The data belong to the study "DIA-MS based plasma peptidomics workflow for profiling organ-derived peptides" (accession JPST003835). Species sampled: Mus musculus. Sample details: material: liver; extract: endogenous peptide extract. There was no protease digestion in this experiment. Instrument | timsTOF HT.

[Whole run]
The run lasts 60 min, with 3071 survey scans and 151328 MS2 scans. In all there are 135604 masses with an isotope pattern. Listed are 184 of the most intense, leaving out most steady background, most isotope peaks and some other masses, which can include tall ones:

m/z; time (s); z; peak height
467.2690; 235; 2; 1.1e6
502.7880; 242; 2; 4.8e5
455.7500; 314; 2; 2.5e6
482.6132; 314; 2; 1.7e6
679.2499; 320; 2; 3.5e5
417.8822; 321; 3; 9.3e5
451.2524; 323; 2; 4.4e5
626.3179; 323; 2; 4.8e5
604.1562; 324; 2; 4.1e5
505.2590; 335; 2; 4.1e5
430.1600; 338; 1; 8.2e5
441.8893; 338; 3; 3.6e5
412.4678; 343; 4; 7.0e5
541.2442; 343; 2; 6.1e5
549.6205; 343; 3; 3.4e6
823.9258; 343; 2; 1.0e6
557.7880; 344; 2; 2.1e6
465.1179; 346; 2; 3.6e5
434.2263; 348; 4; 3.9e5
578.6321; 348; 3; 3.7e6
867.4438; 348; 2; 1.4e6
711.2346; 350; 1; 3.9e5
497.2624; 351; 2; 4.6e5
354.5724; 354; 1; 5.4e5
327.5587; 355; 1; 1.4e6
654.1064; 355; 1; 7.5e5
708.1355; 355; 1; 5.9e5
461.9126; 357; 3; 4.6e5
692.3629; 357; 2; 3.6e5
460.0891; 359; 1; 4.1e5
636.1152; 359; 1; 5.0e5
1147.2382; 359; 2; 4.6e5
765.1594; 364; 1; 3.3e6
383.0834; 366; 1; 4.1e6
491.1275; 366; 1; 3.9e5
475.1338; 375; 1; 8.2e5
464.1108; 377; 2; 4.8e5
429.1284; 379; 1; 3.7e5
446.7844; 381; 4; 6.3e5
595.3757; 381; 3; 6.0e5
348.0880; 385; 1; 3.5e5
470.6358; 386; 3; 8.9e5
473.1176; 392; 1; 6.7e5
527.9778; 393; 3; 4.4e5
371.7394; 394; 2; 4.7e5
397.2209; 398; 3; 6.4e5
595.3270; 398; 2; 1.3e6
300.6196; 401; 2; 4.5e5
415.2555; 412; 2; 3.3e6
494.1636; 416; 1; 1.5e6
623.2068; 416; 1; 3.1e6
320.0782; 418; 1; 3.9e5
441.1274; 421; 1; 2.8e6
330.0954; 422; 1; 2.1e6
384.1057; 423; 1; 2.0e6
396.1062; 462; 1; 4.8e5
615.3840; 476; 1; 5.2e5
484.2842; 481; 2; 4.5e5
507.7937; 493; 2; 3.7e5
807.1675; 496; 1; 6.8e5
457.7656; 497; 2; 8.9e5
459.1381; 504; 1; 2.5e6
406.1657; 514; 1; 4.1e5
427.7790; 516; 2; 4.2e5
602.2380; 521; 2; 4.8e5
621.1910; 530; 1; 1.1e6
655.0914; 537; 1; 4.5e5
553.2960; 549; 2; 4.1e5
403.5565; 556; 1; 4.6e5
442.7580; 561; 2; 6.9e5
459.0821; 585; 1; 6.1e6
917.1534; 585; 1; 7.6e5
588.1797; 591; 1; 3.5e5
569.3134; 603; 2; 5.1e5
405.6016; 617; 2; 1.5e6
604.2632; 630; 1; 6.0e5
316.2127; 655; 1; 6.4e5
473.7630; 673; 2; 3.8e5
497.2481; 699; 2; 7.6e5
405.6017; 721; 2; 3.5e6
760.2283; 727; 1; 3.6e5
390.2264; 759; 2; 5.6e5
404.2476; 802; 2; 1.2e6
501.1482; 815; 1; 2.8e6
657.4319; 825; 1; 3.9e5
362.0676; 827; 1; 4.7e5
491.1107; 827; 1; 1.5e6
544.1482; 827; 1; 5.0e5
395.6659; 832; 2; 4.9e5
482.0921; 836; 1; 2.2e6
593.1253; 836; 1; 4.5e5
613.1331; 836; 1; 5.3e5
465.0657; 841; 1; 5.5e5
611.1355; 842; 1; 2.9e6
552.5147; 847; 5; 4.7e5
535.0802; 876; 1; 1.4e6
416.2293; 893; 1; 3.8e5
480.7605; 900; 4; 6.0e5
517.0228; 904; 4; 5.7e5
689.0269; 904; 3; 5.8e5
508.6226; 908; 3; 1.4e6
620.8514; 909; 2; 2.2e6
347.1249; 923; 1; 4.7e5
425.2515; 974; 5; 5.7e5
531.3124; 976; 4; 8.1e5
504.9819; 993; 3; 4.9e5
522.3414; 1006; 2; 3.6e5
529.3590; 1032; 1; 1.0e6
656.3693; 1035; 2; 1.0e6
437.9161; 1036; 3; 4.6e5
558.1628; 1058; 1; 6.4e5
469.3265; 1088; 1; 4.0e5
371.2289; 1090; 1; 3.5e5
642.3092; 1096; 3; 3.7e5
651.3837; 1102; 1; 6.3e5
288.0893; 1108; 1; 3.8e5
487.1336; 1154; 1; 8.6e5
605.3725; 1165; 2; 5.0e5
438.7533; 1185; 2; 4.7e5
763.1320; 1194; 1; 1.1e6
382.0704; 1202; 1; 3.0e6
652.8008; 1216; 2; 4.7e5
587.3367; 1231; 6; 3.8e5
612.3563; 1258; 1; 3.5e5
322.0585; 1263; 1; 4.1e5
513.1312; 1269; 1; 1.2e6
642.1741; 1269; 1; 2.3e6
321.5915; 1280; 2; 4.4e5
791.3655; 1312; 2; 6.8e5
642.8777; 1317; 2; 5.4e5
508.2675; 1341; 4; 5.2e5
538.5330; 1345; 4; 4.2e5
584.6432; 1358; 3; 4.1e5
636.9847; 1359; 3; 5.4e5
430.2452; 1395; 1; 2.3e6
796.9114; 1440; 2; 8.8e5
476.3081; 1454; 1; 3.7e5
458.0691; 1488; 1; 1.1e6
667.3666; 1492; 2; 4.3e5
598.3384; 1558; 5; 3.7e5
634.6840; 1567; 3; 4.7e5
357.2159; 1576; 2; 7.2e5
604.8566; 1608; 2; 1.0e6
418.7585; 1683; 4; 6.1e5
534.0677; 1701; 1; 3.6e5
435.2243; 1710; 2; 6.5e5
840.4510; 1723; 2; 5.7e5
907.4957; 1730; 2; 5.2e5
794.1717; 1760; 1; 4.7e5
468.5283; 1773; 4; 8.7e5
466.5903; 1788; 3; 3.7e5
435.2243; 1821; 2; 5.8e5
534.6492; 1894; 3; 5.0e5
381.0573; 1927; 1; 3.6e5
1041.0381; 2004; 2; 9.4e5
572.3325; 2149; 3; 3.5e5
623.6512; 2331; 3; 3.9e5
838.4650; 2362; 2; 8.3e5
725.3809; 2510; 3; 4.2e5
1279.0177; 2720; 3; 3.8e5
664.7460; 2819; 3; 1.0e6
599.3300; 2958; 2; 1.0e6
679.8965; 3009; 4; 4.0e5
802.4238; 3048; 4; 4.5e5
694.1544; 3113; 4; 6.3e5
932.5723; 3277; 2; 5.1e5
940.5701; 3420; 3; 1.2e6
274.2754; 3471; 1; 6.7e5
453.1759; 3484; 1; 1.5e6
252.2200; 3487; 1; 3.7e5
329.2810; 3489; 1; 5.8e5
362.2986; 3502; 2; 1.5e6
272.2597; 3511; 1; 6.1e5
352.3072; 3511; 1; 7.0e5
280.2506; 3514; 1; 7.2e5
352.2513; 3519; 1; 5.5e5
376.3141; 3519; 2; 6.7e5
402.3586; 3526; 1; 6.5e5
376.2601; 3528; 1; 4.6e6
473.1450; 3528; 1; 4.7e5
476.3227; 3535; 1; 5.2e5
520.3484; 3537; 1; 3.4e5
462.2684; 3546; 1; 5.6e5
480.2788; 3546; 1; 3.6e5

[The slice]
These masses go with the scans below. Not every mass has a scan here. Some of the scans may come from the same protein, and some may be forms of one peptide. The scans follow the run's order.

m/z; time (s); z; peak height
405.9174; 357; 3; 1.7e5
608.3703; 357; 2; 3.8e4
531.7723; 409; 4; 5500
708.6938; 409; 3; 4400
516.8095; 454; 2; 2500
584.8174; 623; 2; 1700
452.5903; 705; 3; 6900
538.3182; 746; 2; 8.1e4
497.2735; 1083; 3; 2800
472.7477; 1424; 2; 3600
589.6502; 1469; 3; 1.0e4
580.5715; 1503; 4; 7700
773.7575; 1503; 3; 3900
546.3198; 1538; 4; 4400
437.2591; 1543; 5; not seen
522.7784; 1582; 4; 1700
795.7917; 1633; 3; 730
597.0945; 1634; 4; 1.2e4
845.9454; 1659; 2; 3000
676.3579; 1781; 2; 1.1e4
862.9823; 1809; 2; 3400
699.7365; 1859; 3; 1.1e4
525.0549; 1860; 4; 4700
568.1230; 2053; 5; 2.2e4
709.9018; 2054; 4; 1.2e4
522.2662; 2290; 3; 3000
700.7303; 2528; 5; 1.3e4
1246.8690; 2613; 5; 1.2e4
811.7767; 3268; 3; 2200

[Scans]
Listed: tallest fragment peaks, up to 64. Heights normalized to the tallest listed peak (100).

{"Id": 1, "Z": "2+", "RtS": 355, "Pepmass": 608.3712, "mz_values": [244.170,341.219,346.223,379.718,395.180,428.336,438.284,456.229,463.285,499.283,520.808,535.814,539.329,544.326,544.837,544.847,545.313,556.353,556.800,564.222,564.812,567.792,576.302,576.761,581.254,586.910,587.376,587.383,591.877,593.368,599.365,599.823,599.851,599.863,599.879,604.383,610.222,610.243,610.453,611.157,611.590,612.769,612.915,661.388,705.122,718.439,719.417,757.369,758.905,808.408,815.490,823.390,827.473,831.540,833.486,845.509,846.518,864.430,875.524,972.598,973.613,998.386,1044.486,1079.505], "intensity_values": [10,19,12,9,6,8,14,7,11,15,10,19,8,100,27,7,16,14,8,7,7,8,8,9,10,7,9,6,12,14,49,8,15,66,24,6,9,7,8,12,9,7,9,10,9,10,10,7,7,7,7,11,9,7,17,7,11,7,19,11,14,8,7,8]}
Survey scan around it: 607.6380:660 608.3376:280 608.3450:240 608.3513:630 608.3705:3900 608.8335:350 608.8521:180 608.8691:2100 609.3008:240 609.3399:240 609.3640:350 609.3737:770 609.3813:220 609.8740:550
Match: SRKLAYRPPK
Confidence: 0.98
Protein: Cytochrome c1, heme protein, mitochondrial (Cyc1, Q9D0M3)
Fragment matches: 244.170 = y2, 341.219 = y3, 539.329 = b5-17, 556.353 = b5, 599.365 = prec-18^2, 599.851 = prec-17^2, 599.863 = prec-18^2 isotope, 719.417 = b6, 827.473 = y7-17, 875.524 = b7, 972.598 = y8

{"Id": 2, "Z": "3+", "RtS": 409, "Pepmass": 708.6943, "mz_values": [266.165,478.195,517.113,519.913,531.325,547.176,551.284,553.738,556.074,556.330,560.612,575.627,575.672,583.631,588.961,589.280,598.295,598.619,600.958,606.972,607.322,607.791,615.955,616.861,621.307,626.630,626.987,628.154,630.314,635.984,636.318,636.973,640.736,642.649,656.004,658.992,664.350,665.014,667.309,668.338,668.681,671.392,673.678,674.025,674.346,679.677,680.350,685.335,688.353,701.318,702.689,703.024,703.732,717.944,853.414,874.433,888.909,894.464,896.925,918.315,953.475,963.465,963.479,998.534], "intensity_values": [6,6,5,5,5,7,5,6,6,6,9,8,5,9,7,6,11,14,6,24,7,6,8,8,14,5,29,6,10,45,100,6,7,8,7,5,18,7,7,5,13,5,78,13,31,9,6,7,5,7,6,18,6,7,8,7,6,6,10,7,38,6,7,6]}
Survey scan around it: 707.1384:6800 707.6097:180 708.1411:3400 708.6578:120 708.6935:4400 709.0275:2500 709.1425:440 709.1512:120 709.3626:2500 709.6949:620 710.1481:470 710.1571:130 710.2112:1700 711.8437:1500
Match: SLHSSRSAYHSHKDQALLS
Confidence: 0.90
Protein: E3 ubiquitin-protein ligase UBR4 (Ubr4, A2AN08)
Fragment matches: 598.295 = b11-18^2, 667.309 = b12-17^2, 668.338 = b6, 679.677 = y18^3, 685.335 = y12^2, 702.689 = prec-18^3, 703.024 = prec-17^3, 894.464 = y8-17, 896.925 = b16^2, 953.475 = b17^2, 998.534 = y9

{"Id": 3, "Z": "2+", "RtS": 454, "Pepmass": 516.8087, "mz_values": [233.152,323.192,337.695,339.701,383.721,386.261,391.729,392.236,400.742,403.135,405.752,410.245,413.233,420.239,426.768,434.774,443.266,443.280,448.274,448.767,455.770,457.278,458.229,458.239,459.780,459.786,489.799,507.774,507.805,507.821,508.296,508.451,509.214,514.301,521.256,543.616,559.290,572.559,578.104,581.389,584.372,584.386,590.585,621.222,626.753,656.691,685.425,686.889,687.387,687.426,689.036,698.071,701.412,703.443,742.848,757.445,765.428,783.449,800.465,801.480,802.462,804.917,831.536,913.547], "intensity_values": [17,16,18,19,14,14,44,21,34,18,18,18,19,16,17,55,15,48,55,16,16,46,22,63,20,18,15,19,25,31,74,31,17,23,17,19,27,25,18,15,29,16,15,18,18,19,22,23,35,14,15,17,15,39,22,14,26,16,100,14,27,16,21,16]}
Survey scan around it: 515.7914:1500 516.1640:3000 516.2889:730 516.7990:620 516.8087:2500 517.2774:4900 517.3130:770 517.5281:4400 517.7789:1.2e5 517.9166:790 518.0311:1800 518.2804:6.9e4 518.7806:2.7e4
Match: NSKQTKLLT
Confidence: 0.99
Protein: AP-3 complex subunit beta-1 (Ap3b1, Q9Z1T1) (or a close relative)
Fragment matches: 233.152 = y2, 391.729 = b7-18^2, 400.742 = b7^2, 448.274 = b8-18^2, 448.767 = b8-17^2, 457.278 = b8^2, 458.239 = b4, 459.786 = y8^2, 507.805 = prec-18^2, 508.296 = prec-17^2, 559.290 = b5, 685.425 = y6-18, 687.387 = b6, 703.443 = y6, 783.449 = b7-17, 800.465 = b7, 831.536 = y7, 913.547 = b8

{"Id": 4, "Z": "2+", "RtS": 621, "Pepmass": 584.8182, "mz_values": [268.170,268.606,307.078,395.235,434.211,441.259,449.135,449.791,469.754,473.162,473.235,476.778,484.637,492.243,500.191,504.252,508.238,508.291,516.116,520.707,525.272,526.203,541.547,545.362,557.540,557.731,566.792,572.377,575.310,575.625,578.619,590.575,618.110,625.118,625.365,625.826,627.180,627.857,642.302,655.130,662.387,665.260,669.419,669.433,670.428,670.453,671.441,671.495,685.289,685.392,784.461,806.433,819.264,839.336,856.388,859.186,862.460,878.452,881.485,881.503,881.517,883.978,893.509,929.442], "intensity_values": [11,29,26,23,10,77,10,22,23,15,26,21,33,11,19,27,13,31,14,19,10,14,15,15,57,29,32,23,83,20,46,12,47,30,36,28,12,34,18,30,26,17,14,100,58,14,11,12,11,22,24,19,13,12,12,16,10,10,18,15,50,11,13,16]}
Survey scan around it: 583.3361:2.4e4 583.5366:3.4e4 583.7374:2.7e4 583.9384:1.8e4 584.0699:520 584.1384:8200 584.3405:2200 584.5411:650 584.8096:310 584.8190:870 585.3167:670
Match: (ac)-SSAPDPPTVKK
Confidence: 0.99
Protein: Small integral membrane protein 8 (Smim8, Q9CQQ0)
Fragment matches: 441.259 = y8^2, 476.778 = y9^2, 500.191 = b5, 572.377 = y5, 669.433 = y6, 784.461 = y7, 881.503 = y8

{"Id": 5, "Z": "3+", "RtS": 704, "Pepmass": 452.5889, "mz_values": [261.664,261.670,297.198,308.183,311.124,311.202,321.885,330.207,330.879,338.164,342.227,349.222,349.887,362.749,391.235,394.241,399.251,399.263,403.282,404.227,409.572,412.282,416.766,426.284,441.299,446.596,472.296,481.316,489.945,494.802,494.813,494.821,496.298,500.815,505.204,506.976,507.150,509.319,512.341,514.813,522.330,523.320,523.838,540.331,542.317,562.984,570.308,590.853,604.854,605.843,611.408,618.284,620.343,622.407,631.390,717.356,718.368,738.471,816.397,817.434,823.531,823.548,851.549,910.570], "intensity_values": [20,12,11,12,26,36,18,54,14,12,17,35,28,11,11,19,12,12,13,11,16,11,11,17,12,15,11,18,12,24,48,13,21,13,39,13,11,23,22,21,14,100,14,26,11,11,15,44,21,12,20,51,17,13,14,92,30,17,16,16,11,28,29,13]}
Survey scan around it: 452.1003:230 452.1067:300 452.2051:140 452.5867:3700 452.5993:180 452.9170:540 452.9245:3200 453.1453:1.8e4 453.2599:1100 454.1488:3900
Match: GRKPTVVLHGYE
Confidence: 0.99
Protein: Cytochrome P450 2C37 (Cyp2c37, P56654) (or a close relative)
Fragment matches: 261.664 = b5-18^2, 311.124 = y2, 342.227 = b3, 426.284 = b8^2, 494.802 = b9^2, 505.204 = y4, 514.813 = b10-17^2, 523.320 = b10^2, 540.331 = b5, 604.854 = b11^2, 618.284 = y5, 717.356 = y6, 738.471 = b7, 851.549 = b8

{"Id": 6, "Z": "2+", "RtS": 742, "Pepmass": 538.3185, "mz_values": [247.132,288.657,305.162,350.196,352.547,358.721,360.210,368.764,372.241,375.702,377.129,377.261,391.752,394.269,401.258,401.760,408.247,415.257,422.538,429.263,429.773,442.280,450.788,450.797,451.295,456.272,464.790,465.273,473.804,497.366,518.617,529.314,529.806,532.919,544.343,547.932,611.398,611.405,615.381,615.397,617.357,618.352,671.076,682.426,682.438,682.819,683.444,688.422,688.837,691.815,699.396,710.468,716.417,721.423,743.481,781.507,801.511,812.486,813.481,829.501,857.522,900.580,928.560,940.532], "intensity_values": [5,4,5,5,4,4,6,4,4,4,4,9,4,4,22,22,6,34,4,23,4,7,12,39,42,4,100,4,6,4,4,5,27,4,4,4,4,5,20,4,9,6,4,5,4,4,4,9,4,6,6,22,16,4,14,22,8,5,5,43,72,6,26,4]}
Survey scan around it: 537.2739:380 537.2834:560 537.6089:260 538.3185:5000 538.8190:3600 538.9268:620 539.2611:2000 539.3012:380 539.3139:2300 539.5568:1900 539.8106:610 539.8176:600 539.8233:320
Match: FANKRVLVE
Confidence: 0.99
Protein: Enoyl-CoA delta isomerase 1, mitochondrial (Eci1, P42125)
Fragment matches: 247.132 = y2, 305.162 = a3, 350.196 = b6-17^2, 360.210 = y3, 372.241 = y6^2, 415.257 = b7^2, 429.263 = y7^2, 456.272 = b8-17^2, 464.790 = b8^2, 529.314 = prec-18^2, 529.806 = prec-17^2, 615.381 = y5, 617.357 = b5, 688.422 = a6, 699.396 = b6-17, 716.417 = b6, 743.481 = y6, 801.511 = a7, 812.486 = b7-17, 829.501 = b7, 857.522 = y7, 900.580 = a8, 928.560 = b8

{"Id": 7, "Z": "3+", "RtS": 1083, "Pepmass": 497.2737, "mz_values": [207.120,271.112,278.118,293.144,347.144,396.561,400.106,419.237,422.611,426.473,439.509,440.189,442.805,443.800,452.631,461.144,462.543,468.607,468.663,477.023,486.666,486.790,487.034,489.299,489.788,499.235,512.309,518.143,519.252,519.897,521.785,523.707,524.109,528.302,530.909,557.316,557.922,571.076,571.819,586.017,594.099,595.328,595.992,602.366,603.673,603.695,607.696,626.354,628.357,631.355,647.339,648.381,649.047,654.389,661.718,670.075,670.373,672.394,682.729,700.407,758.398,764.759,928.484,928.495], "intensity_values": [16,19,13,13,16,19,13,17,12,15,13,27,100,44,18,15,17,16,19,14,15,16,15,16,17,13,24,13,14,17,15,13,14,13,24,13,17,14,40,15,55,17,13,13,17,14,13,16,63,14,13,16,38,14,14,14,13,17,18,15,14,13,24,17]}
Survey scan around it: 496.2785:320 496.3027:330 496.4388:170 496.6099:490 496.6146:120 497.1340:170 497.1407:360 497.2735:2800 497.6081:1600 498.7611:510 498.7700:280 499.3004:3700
Match: SFISKDSIQKSLH
Confidence: 0.90
Protein: Enoyl-CoA delta isomerase 1, mitochondrial (Eci1, P42125)
Fragment matches: 419.237 = y11^3, 528.302 = y9^2, 571.819 = y10^2, 595.328 = y5-17, 628.357 = y11^2

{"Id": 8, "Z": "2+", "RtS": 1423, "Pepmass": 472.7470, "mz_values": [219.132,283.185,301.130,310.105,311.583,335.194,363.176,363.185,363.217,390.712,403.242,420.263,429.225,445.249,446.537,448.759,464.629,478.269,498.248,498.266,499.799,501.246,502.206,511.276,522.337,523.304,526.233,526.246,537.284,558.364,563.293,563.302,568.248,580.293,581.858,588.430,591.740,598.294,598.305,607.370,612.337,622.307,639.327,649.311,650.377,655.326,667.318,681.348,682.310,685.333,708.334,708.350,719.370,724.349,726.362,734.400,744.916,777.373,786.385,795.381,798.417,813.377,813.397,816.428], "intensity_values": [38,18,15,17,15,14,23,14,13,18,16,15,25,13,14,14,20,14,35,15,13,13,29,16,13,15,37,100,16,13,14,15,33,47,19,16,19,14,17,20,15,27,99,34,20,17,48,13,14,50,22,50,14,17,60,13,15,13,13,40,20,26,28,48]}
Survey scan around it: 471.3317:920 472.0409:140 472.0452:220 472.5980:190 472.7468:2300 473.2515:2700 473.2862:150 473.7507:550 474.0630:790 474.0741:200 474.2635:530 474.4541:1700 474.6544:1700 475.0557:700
Match: GAPHYLSSL
Confidence: 0.99
Protein: Platelet-activating factor acetylhydrolase 2, cytoplasmic (Pafah2, Q8VDG7)
Fragment matches: 219.132 = y2, 363.176 = b4, 498.248 = a5, 501.246 = internal-HYLS, 526.246 = b5, 598.305 = internal-PHYLS, 639.327 = b6, 685.333 = internal-PHYLSS, 708.350 = b7-18, 719.370 = y6, 726.362 = b7, 795.381 = b8-18, 798.417 = y7-18, 813.397 = b8, 816.428 = y7

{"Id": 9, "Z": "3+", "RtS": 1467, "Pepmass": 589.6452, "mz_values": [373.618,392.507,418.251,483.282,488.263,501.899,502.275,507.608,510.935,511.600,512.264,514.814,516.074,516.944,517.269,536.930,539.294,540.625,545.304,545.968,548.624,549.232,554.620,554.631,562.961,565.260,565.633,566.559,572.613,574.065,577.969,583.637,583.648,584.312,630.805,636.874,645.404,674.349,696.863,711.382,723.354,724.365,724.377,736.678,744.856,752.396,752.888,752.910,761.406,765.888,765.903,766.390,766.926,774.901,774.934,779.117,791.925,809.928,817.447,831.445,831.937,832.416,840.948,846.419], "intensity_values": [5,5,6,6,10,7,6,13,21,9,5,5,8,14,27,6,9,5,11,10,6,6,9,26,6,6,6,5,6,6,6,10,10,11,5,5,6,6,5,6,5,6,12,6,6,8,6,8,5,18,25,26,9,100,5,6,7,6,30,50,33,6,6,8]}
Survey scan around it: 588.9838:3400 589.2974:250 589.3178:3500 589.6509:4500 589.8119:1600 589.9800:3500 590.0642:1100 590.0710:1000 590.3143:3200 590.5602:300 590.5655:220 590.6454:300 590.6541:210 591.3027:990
Match: SPFKDRDRFQLGTLS
Confidence: 0.90
Protein: AP-3 complex subunit beta-1 (Ap3b1, Q9Z1T1)
Fragment matches: 583.637 = prec-18^3, 630.805 = b10-17^2, 724.377 = b12^2, 765.888 = b13-18^2, 766.390 = b13-17^2, 774.901 = b13^2, 791.925 = y13^2, 831.445 = b14^2, 831.937 = y14-17^2, 846.419 = b7

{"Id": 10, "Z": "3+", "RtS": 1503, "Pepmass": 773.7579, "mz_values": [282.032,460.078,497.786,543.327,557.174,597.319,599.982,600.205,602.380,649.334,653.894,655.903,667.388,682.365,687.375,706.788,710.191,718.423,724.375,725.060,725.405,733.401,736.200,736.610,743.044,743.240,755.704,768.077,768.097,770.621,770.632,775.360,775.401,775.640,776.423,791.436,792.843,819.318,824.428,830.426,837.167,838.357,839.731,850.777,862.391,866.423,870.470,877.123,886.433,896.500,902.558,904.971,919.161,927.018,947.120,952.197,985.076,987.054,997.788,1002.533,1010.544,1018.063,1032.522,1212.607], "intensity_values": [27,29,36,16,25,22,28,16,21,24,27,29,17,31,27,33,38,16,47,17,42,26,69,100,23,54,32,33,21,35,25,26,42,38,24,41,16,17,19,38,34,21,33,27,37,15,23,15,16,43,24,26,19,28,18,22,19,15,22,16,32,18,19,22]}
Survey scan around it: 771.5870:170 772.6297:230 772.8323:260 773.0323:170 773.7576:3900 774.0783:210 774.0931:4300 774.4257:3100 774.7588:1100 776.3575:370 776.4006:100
Match: SLVNKTTHLIAKEEMIHNLQ
Confidence: 0.90
Protein: 26S proteasome non-ATPase regulatory subunit 12 (Psmd12, Q9D8W5)
Fragment matches: 497.786 = b9^2, 653.894 = b12^2, 718.423 = b13^2, 768.077 = prec-17^3, 830.426 = y14-17^2, 866.423 = y7-18, 896.500 = b16-17^2, 1010.544 = y17^2, 1212.607 = y10

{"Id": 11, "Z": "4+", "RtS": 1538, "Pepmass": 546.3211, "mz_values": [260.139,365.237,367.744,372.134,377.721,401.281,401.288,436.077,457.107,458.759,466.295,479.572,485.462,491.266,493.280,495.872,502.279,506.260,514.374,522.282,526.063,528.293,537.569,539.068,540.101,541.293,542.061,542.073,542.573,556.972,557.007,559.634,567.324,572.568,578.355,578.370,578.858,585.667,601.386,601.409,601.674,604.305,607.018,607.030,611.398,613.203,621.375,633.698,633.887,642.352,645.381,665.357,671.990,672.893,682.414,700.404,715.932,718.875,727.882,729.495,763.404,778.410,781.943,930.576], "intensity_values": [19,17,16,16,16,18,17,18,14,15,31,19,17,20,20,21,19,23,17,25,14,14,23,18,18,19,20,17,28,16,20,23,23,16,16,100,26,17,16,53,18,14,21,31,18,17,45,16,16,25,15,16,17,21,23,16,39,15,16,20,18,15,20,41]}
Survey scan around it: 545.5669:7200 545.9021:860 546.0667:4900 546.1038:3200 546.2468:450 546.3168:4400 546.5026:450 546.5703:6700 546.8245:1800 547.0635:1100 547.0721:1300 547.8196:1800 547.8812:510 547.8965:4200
Match: HLIEKMFQPKNSKSLLLR
Confidence: 0.99
Protein: Methylmalonyl-CoA mutase, mitochondrial (Mmut, P16332)
Fragment matches: 401.288 = y3, 493.280 = b4, 514.374 = y4, 542.061 = prec-17^4, 556.972 = b14^3, 578.370 = y10^2, 601.409 = y5, 607.018 = y15^3, 621.375 = b5, 633.887 = y11-17^2, 682.414 = y17^3, 715.932 = y12^2, 718.875 = b12-17^2, 729.495 = y6, 930.576 = y8

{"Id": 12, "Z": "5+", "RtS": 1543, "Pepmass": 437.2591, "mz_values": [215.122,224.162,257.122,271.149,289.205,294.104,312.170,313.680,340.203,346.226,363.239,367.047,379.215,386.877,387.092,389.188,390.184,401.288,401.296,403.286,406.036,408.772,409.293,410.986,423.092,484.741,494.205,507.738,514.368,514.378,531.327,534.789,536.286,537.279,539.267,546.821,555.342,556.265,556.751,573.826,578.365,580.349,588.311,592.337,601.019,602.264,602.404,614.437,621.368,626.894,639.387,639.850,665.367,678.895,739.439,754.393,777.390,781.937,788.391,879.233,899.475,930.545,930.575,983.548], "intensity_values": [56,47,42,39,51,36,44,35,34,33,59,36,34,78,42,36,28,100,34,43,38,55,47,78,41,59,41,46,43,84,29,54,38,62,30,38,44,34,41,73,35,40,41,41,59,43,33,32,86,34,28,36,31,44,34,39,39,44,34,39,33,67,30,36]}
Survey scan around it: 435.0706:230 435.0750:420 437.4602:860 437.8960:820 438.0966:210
Same neutral mass as scan 11, at another charge and at about the same time. Recurring here: that scan's b5, y3, y4, y8 and y10^2.
Match: HLIEKMFQPKNSKSLLLR
Confidence: 0.90
Protein: Methylmalonyl-CoA mutase, mitochondrial (Mmut, P16332)
Fragment matches: 346.226 = b3-18, 401.288 = y3, 408.772 = y7^2, 514.368 = y4, 578.365 = y10^2, 621.368 = b5, 899.475 = b7, 930.575 = y8

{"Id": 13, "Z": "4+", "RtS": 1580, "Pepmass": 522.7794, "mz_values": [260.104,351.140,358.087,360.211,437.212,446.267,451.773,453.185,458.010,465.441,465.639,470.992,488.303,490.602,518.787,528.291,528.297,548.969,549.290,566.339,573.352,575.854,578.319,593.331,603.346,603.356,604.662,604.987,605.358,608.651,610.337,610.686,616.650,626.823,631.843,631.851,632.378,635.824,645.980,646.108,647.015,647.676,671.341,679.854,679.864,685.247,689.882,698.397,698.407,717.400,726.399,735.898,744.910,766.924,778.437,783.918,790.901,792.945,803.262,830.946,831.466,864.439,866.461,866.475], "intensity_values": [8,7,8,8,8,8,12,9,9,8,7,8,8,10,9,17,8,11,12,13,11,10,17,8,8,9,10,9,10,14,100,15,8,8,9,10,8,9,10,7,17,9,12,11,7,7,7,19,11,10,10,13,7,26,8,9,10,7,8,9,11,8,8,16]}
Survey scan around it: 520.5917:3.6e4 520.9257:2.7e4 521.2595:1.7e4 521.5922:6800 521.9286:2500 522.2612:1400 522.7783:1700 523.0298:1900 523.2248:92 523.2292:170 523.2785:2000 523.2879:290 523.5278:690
Match: MQPAQHGEIIRHMAKLLD
Confidence: 0.90
Protein: AP-3 complex subunit beta-1 (Ap3b1, Q9Z1T1)
Fragment matches: 260.104 = b2, 360.211 = y3, 437.212 = internal-HGEI, 488.303 = y4, 605.358 = y10^2, 610.337 = y16^3, 689.882 = y12-17^2, 698.397 = y12^2, 766.924 = y13^2, 830.946 = y14^2, 866.475 = y15^2

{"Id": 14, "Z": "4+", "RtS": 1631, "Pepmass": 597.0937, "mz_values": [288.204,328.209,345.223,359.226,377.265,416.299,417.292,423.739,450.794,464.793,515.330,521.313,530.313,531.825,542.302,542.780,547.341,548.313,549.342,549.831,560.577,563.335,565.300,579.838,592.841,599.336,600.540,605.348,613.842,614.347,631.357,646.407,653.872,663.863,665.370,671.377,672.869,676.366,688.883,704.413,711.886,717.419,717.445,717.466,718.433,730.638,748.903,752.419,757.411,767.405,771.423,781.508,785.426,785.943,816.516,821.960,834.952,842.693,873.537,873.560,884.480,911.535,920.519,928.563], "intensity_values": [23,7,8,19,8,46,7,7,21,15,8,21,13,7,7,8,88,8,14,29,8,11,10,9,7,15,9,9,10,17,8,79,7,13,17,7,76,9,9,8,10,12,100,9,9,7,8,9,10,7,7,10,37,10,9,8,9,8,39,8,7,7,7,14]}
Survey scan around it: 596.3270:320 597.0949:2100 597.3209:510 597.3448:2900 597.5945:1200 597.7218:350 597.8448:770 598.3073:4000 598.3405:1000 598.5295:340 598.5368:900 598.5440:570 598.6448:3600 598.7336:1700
Match: FANKRVLVETEGPAGVAVMKLR
Confidence: 0.99
Protein: Enoyl-CoA delta isomerase 1, mitochondrial (Eci1, P42125)
Fragment matches: 288.204 = y2, 359.226 = y6^2, 416.299 = y3, 464.793 = b8^2, 521.313 = y10^2, 530.313 = y4-17, 547.341 = y4, 549.831 = y11^2, 579.838 = b10^2, 592.841 = prec-17^4, 599.336 = b5-18, 605.348 = y12-18^2, 614.347 = y12^2, 646.407 = y5, 663.863 = b12-18^2, 672.869 = b12^2, 717.445 = y6, 785.426 = b15^2, 816.516 = y7, 834.952 = b16^2, 873.537 = y8

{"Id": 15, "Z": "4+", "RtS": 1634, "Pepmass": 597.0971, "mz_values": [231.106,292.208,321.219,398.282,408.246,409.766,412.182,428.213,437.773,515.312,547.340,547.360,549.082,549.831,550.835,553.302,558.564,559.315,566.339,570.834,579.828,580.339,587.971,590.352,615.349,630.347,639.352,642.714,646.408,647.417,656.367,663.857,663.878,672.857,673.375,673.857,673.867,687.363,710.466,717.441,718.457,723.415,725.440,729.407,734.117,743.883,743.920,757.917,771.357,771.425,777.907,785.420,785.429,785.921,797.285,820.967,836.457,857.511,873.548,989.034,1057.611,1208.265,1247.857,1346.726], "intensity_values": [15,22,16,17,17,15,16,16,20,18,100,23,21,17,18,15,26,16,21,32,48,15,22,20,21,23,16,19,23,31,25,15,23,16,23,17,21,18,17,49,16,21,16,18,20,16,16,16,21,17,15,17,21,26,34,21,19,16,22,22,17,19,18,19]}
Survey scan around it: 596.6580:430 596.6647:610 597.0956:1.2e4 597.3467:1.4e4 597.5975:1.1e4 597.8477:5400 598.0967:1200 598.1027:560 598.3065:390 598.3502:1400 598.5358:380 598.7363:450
Same precursor as scan 14 and at about the same time. Recurring here: that scan's b10^2, b12^2, b15^2, y4, y5, y6, y8 and y11^2.
Match: FANKRVLVETEGPAGVAVMKLR
Confidence: 0.90
Protein: Enoyl-CoA delta isomerase 1, mitochondrial (Eci1, P42125)
Fragment matches: 547.340 = y4, 549.831 = y11^2, 570.834 = b10-18^2, 579.828 = b10^2, 646.408 = y5, 656.367 = y13-17^2, 663.857 = b12-18^2, 672.857 = b12^2, 717.441 = y6, 729.407 = y14^2, 785.420 = b15^2, 785.921 = b15^2 isotope, 873.548 = y8, 1057.611 = b9

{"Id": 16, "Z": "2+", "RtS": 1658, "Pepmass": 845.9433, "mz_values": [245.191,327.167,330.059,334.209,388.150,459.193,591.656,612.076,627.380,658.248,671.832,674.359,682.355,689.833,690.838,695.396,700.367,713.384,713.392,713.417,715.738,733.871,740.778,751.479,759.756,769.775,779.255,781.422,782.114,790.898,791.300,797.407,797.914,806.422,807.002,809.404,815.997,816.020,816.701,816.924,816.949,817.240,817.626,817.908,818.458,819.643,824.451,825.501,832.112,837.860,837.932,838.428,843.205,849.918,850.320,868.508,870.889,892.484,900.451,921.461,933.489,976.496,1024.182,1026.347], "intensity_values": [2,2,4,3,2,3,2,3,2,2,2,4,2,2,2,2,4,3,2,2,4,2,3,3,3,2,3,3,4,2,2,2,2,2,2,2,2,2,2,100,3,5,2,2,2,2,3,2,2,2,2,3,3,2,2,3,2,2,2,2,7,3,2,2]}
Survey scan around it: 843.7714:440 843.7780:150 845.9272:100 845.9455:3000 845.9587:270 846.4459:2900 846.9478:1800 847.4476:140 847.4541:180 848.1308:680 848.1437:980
Match: PASFVPTPPPSSHGISI
Confidence: 0.40
Also possible: something unlisted, 0.60
Protein: Mediator of RNA polymerase II transcription subunit 14 (Med14, A2ABV5), if the peptide is right
Fragment matches: 682.355 = b7-18, 700.367 = b7, 797.407 = b8

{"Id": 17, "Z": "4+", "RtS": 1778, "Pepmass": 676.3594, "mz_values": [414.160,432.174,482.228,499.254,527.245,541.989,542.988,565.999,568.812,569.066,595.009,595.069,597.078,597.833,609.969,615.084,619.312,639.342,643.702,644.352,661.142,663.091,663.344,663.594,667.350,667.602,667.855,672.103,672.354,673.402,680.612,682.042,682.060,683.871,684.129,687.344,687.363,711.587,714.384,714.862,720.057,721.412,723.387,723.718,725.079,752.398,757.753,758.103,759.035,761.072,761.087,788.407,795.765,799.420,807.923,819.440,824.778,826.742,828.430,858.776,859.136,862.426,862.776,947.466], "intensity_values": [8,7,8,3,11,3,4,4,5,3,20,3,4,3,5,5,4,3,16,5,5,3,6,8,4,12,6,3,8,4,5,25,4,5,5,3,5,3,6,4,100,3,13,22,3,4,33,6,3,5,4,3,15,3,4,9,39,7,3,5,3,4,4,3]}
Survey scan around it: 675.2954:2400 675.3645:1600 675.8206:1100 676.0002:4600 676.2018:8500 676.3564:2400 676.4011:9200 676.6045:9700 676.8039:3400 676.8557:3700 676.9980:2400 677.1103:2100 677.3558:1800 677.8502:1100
Match: GKYGTRICPAFFLSIPYTCLPVWA-(amid)
Confidence: 0.45
Also possible: something unlisted, 0.55
Protein: Transmembrane 6 superfamily member 1 (Tm6sf1, P58749), if the peptide is right
Fragment matches: 663.344 = b6, 672.103 = prec-17^4, 672.354 = prec-17^4 isotope, 687.363 = y6, 788.407 = y7, 819.440 = b15-17^2, 862.426 = b8-17

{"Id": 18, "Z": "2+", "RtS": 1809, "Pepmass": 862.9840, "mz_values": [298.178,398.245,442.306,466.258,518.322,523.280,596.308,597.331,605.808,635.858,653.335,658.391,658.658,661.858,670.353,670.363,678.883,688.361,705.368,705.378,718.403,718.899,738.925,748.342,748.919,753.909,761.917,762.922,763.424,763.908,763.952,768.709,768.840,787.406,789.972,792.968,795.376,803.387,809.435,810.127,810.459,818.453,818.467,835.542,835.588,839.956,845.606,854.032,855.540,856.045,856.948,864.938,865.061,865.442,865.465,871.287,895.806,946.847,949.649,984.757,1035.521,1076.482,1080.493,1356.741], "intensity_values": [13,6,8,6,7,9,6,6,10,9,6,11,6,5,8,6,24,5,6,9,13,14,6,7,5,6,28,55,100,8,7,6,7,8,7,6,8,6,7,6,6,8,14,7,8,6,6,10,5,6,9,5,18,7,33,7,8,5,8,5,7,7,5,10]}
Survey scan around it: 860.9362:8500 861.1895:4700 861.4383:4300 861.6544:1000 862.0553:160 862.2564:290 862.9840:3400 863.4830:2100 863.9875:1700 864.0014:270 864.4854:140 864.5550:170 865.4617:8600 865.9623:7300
Match: SLPAPASVQQQSKSLLA
Confidence: 0.99
Protein: E3 ubiquitin-protein ligase UBR4 (Ubr4, A2AN08)
Fragment matches: 298.178 = b3, 442.306 = internal-KSLL, 466.258 = b5, 653.335 = b13-17^2, 661.858 = b13^2, 670.363 = y13-17^2, 678.883 = y13^2, 705.368 = b14^2, 705.378 = y14-18^2, 753.909 = y15-18^2, 761.917 = b15^2, 762.922 = y15^2, 763.424 = y15^2 isotope, 810.459 = y16-18^2, 818.453 = b16^2, 1356.741 = y13

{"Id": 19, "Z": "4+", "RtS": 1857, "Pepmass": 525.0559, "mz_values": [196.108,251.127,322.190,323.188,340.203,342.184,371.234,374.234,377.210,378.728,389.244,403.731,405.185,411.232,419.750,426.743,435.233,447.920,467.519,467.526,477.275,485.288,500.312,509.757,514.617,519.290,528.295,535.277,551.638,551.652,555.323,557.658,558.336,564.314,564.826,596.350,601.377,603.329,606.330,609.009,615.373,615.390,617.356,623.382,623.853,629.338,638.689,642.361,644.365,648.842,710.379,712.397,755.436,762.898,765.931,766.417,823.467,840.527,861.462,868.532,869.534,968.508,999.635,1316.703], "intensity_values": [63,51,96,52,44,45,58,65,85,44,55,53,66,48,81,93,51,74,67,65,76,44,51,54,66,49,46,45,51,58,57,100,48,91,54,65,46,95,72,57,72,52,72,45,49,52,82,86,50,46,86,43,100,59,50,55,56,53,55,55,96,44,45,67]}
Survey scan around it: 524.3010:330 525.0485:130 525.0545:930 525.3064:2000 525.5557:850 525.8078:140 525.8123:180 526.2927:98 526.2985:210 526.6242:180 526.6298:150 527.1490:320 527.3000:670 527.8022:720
Match: AHLIEKMFQPKNSKSLLL
Confidence: 0.90
Protein: Methylmalonyl-CoA mutase, mitochondrial (Mmut, P16332)
Fragment matches: 322.190 = b3, 378.728 = y7-18^2, 500.312 = y9^2, 551.638 = b14^3, 564.314 = b5, 710.379 = b12-18^2, 762.898 = b13^2, 823.467 = y14-17^2, 861.462 = b15-18^2, 999.635 = y9

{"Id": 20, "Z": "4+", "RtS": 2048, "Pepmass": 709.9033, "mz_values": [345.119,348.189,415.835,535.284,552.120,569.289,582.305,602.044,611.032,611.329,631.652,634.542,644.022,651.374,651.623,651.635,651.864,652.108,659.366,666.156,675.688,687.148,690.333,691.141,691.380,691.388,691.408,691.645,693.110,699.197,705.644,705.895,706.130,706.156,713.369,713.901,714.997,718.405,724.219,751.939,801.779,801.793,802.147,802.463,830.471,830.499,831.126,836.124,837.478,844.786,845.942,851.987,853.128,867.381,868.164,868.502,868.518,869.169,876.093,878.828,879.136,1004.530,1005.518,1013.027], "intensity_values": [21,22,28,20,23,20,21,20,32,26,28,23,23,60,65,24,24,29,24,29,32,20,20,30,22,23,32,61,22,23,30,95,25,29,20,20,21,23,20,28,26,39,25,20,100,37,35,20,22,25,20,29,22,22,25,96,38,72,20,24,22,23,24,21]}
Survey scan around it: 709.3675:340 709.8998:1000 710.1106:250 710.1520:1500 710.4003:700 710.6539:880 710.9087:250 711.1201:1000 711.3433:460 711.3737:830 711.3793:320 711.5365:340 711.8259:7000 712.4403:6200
Match: SFISKDSIQKSLHMYLEKLKQKKG
Confidence: 0.90
Protein: Enoyl-CoA delta isomerase 1, mitochondrial (Eci1, P42125)
Fragment matches: 348.189 = b3, 611.032 = y15^3, 611.329 = b11^2, 651.374 = y22^4, 651.623 = y22^4 isotope, 659.366 = b12-17^2, 691.408 = y17^3, 705.644 = prec-17^4, 705.895 = prec-17^4 isotope, 751.939 = y12^2, 830.471 = y21^3, 851.987 = y14^2, 868.164 = y22^3, 1004.530 = b17^2

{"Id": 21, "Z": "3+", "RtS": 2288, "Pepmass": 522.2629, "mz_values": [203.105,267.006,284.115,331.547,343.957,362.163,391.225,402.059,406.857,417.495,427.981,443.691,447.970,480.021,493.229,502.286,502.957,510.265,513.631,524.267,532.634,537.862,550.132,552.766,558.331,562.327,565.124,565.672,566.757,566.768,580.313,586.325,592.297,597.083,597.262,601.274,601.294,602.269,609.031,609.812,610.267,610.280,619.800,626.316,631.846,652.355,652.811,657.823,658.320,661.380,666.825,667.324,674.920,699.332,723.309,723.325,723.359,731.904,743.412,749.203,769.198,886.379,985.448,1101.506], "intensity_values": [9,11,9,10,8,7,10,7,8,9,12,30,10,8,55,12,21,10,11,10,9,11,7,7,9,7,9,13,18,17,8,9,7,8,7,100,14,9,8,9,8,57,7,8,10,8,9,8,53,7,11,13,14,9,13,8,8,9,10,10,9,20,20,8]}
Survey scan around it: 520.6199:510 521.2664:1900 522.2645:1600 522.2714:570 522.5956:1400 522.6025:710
Match: ARHGGEDYVFSLLT
Confidence: 0.99
Protein: Cytochrome c1, heme protein, mitochondrial (Cyc1, Q9D0M3)
Fragment matches: 203.105 = b4-17^2, 362.163 = b7^2, 443.691 = b8^2, 493.229 = b9^2, 562.327 = y5-18, 566.757 = b10^2, 601.274 = b11-18^2, 610.280 = b11^2, 657.823 = b12-18^2, 661.380 = y6-18, 666.825 = b12^2, 667.324 = b12^2 isotope, 723.309 = b7, 723.359 = b13^2, 886.379 = b8, 985.448 = b9

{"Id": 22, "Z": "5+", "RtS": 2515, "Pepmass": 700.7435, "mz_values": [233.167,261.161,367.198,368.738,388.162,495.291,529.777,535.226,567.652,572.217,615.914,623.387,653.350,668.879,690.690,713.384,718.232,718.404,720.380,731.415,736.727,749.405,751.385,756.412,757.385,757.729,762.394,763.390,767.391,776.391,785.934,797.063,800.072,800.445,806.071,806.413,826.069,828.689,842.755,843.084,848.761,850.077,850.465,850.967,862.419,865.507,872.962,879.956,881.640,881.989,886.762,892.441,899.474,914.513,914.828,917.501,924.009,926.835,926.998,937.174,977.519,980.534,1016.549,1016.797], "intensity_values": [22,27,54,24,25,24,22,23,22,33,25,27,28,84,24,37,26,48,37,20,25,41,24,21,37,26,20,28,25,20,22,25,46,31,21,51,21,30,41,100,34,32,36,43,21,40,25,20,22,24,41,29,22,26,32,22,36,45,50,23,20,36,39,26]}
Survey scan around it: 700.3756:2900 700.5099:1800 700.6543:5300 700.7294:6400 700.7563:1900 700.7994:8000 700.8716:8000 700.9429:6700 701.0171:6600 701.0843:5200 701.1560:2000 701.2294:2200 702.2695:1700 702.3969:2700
Match: unknown

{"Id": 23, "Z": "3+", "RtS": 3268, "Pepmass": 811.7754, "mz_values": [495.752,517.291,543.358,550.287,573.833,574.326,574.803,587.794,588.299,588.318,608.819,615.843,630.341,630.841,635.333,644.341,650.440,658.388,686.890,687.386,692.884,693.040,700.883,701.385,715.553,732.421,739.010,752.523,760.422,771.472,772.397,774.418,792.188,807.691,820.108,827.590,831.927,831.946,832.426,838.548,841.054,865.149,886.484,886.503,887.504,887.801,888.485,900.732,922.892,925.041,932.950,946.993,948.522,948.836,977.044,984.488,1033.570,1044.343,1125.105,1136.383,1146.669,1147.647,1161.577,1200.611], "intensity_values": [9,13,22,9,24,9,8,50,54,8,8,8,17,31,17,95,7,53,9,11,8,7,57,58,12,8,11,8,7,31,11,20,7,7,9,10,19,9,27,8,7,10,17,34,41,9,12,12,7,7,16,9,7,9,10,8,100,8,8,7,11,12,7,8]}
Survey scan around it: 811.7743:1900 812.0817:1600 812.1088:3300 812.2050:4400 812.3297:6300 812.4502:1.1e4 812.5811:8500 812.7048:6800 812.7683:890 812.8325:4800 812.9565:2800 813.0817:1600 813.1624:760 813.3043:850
Match: IAGSAERSPTFGLLFDIDGVLVR
Confidence: 0.90
Protein: Haloacid dehalogenase-like hydrolase domain-containing 5 (Hdhd5, Q91WM2)
Fragment matches: 517.291 = y9^2, 543.358 = y5, 550.287 = b11-18^2, 573.833 = y10^2, 587.794 = b12^2, 588.299 = b12^2 isotope, 635.333 = b13-18^2, 644.341 = b13^2, 658.388 = y6, 700.883 = b14^2, 701.385 = b14^2 isotope, 732.421 = y13^2, 771.472 = y7, 772.397 = b8, 774.418 = b15^2, 831.927 = b16^2, 832.426 = b16^2 isotope, 886.503 = y8, 888.485 = b17^2, 1033.570 = y9, 1125.105 = y21^2, 1146.669 = y10

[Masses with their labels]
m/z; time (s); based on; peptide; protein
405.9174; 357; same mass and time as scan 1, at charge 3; SRKLAYRPPK; Cyc1
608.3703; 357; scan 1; SRKLAYRPPK; Cyc1
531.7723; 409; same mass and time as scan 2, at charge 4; SLHSSRSAYHSHKDQALLS; Ubr4
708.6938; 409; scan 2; SLHSSRSAYHSHKDQALLS; Ubr4
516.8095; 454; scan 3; NSKQTKLLT; Ap3b1 (or a close relative)
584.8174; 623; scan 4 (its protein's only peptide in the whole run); (ac)-SSAPDPPTVKK; Smim8 (rests on one peptide)
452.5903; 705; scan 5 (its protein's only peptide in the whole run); GRKPTVVLHGYE; Cyp2c37 (or a close relative) (rests on one peptide)
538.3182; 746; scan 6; FANKRVLVE; Eci1
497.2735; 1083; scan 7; SFISKDSIQKSLH; Eci1
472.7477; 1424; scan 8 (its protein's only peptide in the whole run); GAPHYLSSL; Pafah2 (rests on one peptide)
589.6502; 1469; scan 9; SPFKDRDRFQLGTLS; Ap3b1
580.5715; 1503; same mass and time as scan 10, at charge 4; SLVNKTTHLIAKEEMIHNLQ; Psmd12
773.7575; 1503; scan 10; SLVNKTTHLIAKEEMIHNLQ; Psmd12
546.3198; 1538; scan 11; HLIEKMFQPKNSKSLLLR; Mmut
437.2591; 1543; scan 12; HLIEKMFQPKNSKSLLLR; Mmut
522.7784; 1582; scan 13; MQPAQHGEIIRHMAKLLD; Ap3b1
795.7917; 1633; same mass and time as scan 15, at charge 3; FANKRVLVETEGPAGVAVMKLR; Eci1
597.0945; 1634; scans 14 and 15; FANKRVLVETEGPAGVAVMKLR; Eci1
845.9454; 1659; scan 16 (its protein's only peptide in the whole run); PASFVPTPPPSSHGISI (only a guess); Med14, if the peptide is right (rests on one peptide)
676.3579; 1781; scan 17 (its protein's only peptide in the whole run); GKYGTRICPAFFLSIPYTCLPVWA-(amid) (only a guess); Tm6sf1, if the peptide is right (rests on one peptide)
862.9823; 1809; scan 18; SLPAPASVQQQSKSLLA; Ubr4
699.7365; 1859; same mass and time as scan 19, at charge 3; AHLIEKMFQPKNSKSLLL; Mmut
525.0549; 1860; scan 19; AHLIEKMFQPKNSKSLLL; Mmut
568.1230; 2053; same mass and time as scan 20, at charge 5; SFISKDSIQKSLHMYLEKLKQKKG; Eci1
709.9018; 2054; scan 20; SFISKDSIQKSLHMYLEKLKQKKG; Eci1
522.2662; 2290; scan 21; ARHGGEDYVFSLLT; Cyc1
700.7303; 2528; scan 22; unassigned; -
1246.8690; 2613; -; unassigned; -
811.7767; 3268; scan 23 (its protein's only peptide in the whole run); IAGSAERSPTFGLLFDIDGVLVR; Hdhd5 (rests on one peptide)

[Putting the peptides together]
- Scans 1 and 21: 2 peptides of Cytochrome c1, heme protein, mitochondrial (Cyc1, Q9D0M3). These scans cover residues 203-216 and 316-325 of its 325 residues.
- Scans 2 and 18: 2 peptides of E3 ubiquitin-protein ligase UBR4 (Ubr4, A2AN08). These scans cover residues 2512-2547 of its 5180 residues.
- Scans 3, 9 and 13: 3 peptides of AP-3 complex subunit beta-1 (Ap3b1, Q9Z1T1). These scans cover residues 472-489, 548-556 and 610-624 of its 1105 residues. 1 of the peptides could also come from a close relative.
- Scans 6, 7, 14, 15 and 20: 4 peptides of Enoyl-CoA delta isomerase 1, mitochondrial (Eci1, P42125). These scans cover residues 29-50 and 266-289 of its 289 residues.
- Scans 11, 12 and 19: 2 peptides of Methylmalonyl-CoA mutase, mitochondrial (Mmut, P16332). These scans cover residues 328-346 of its 748 residues.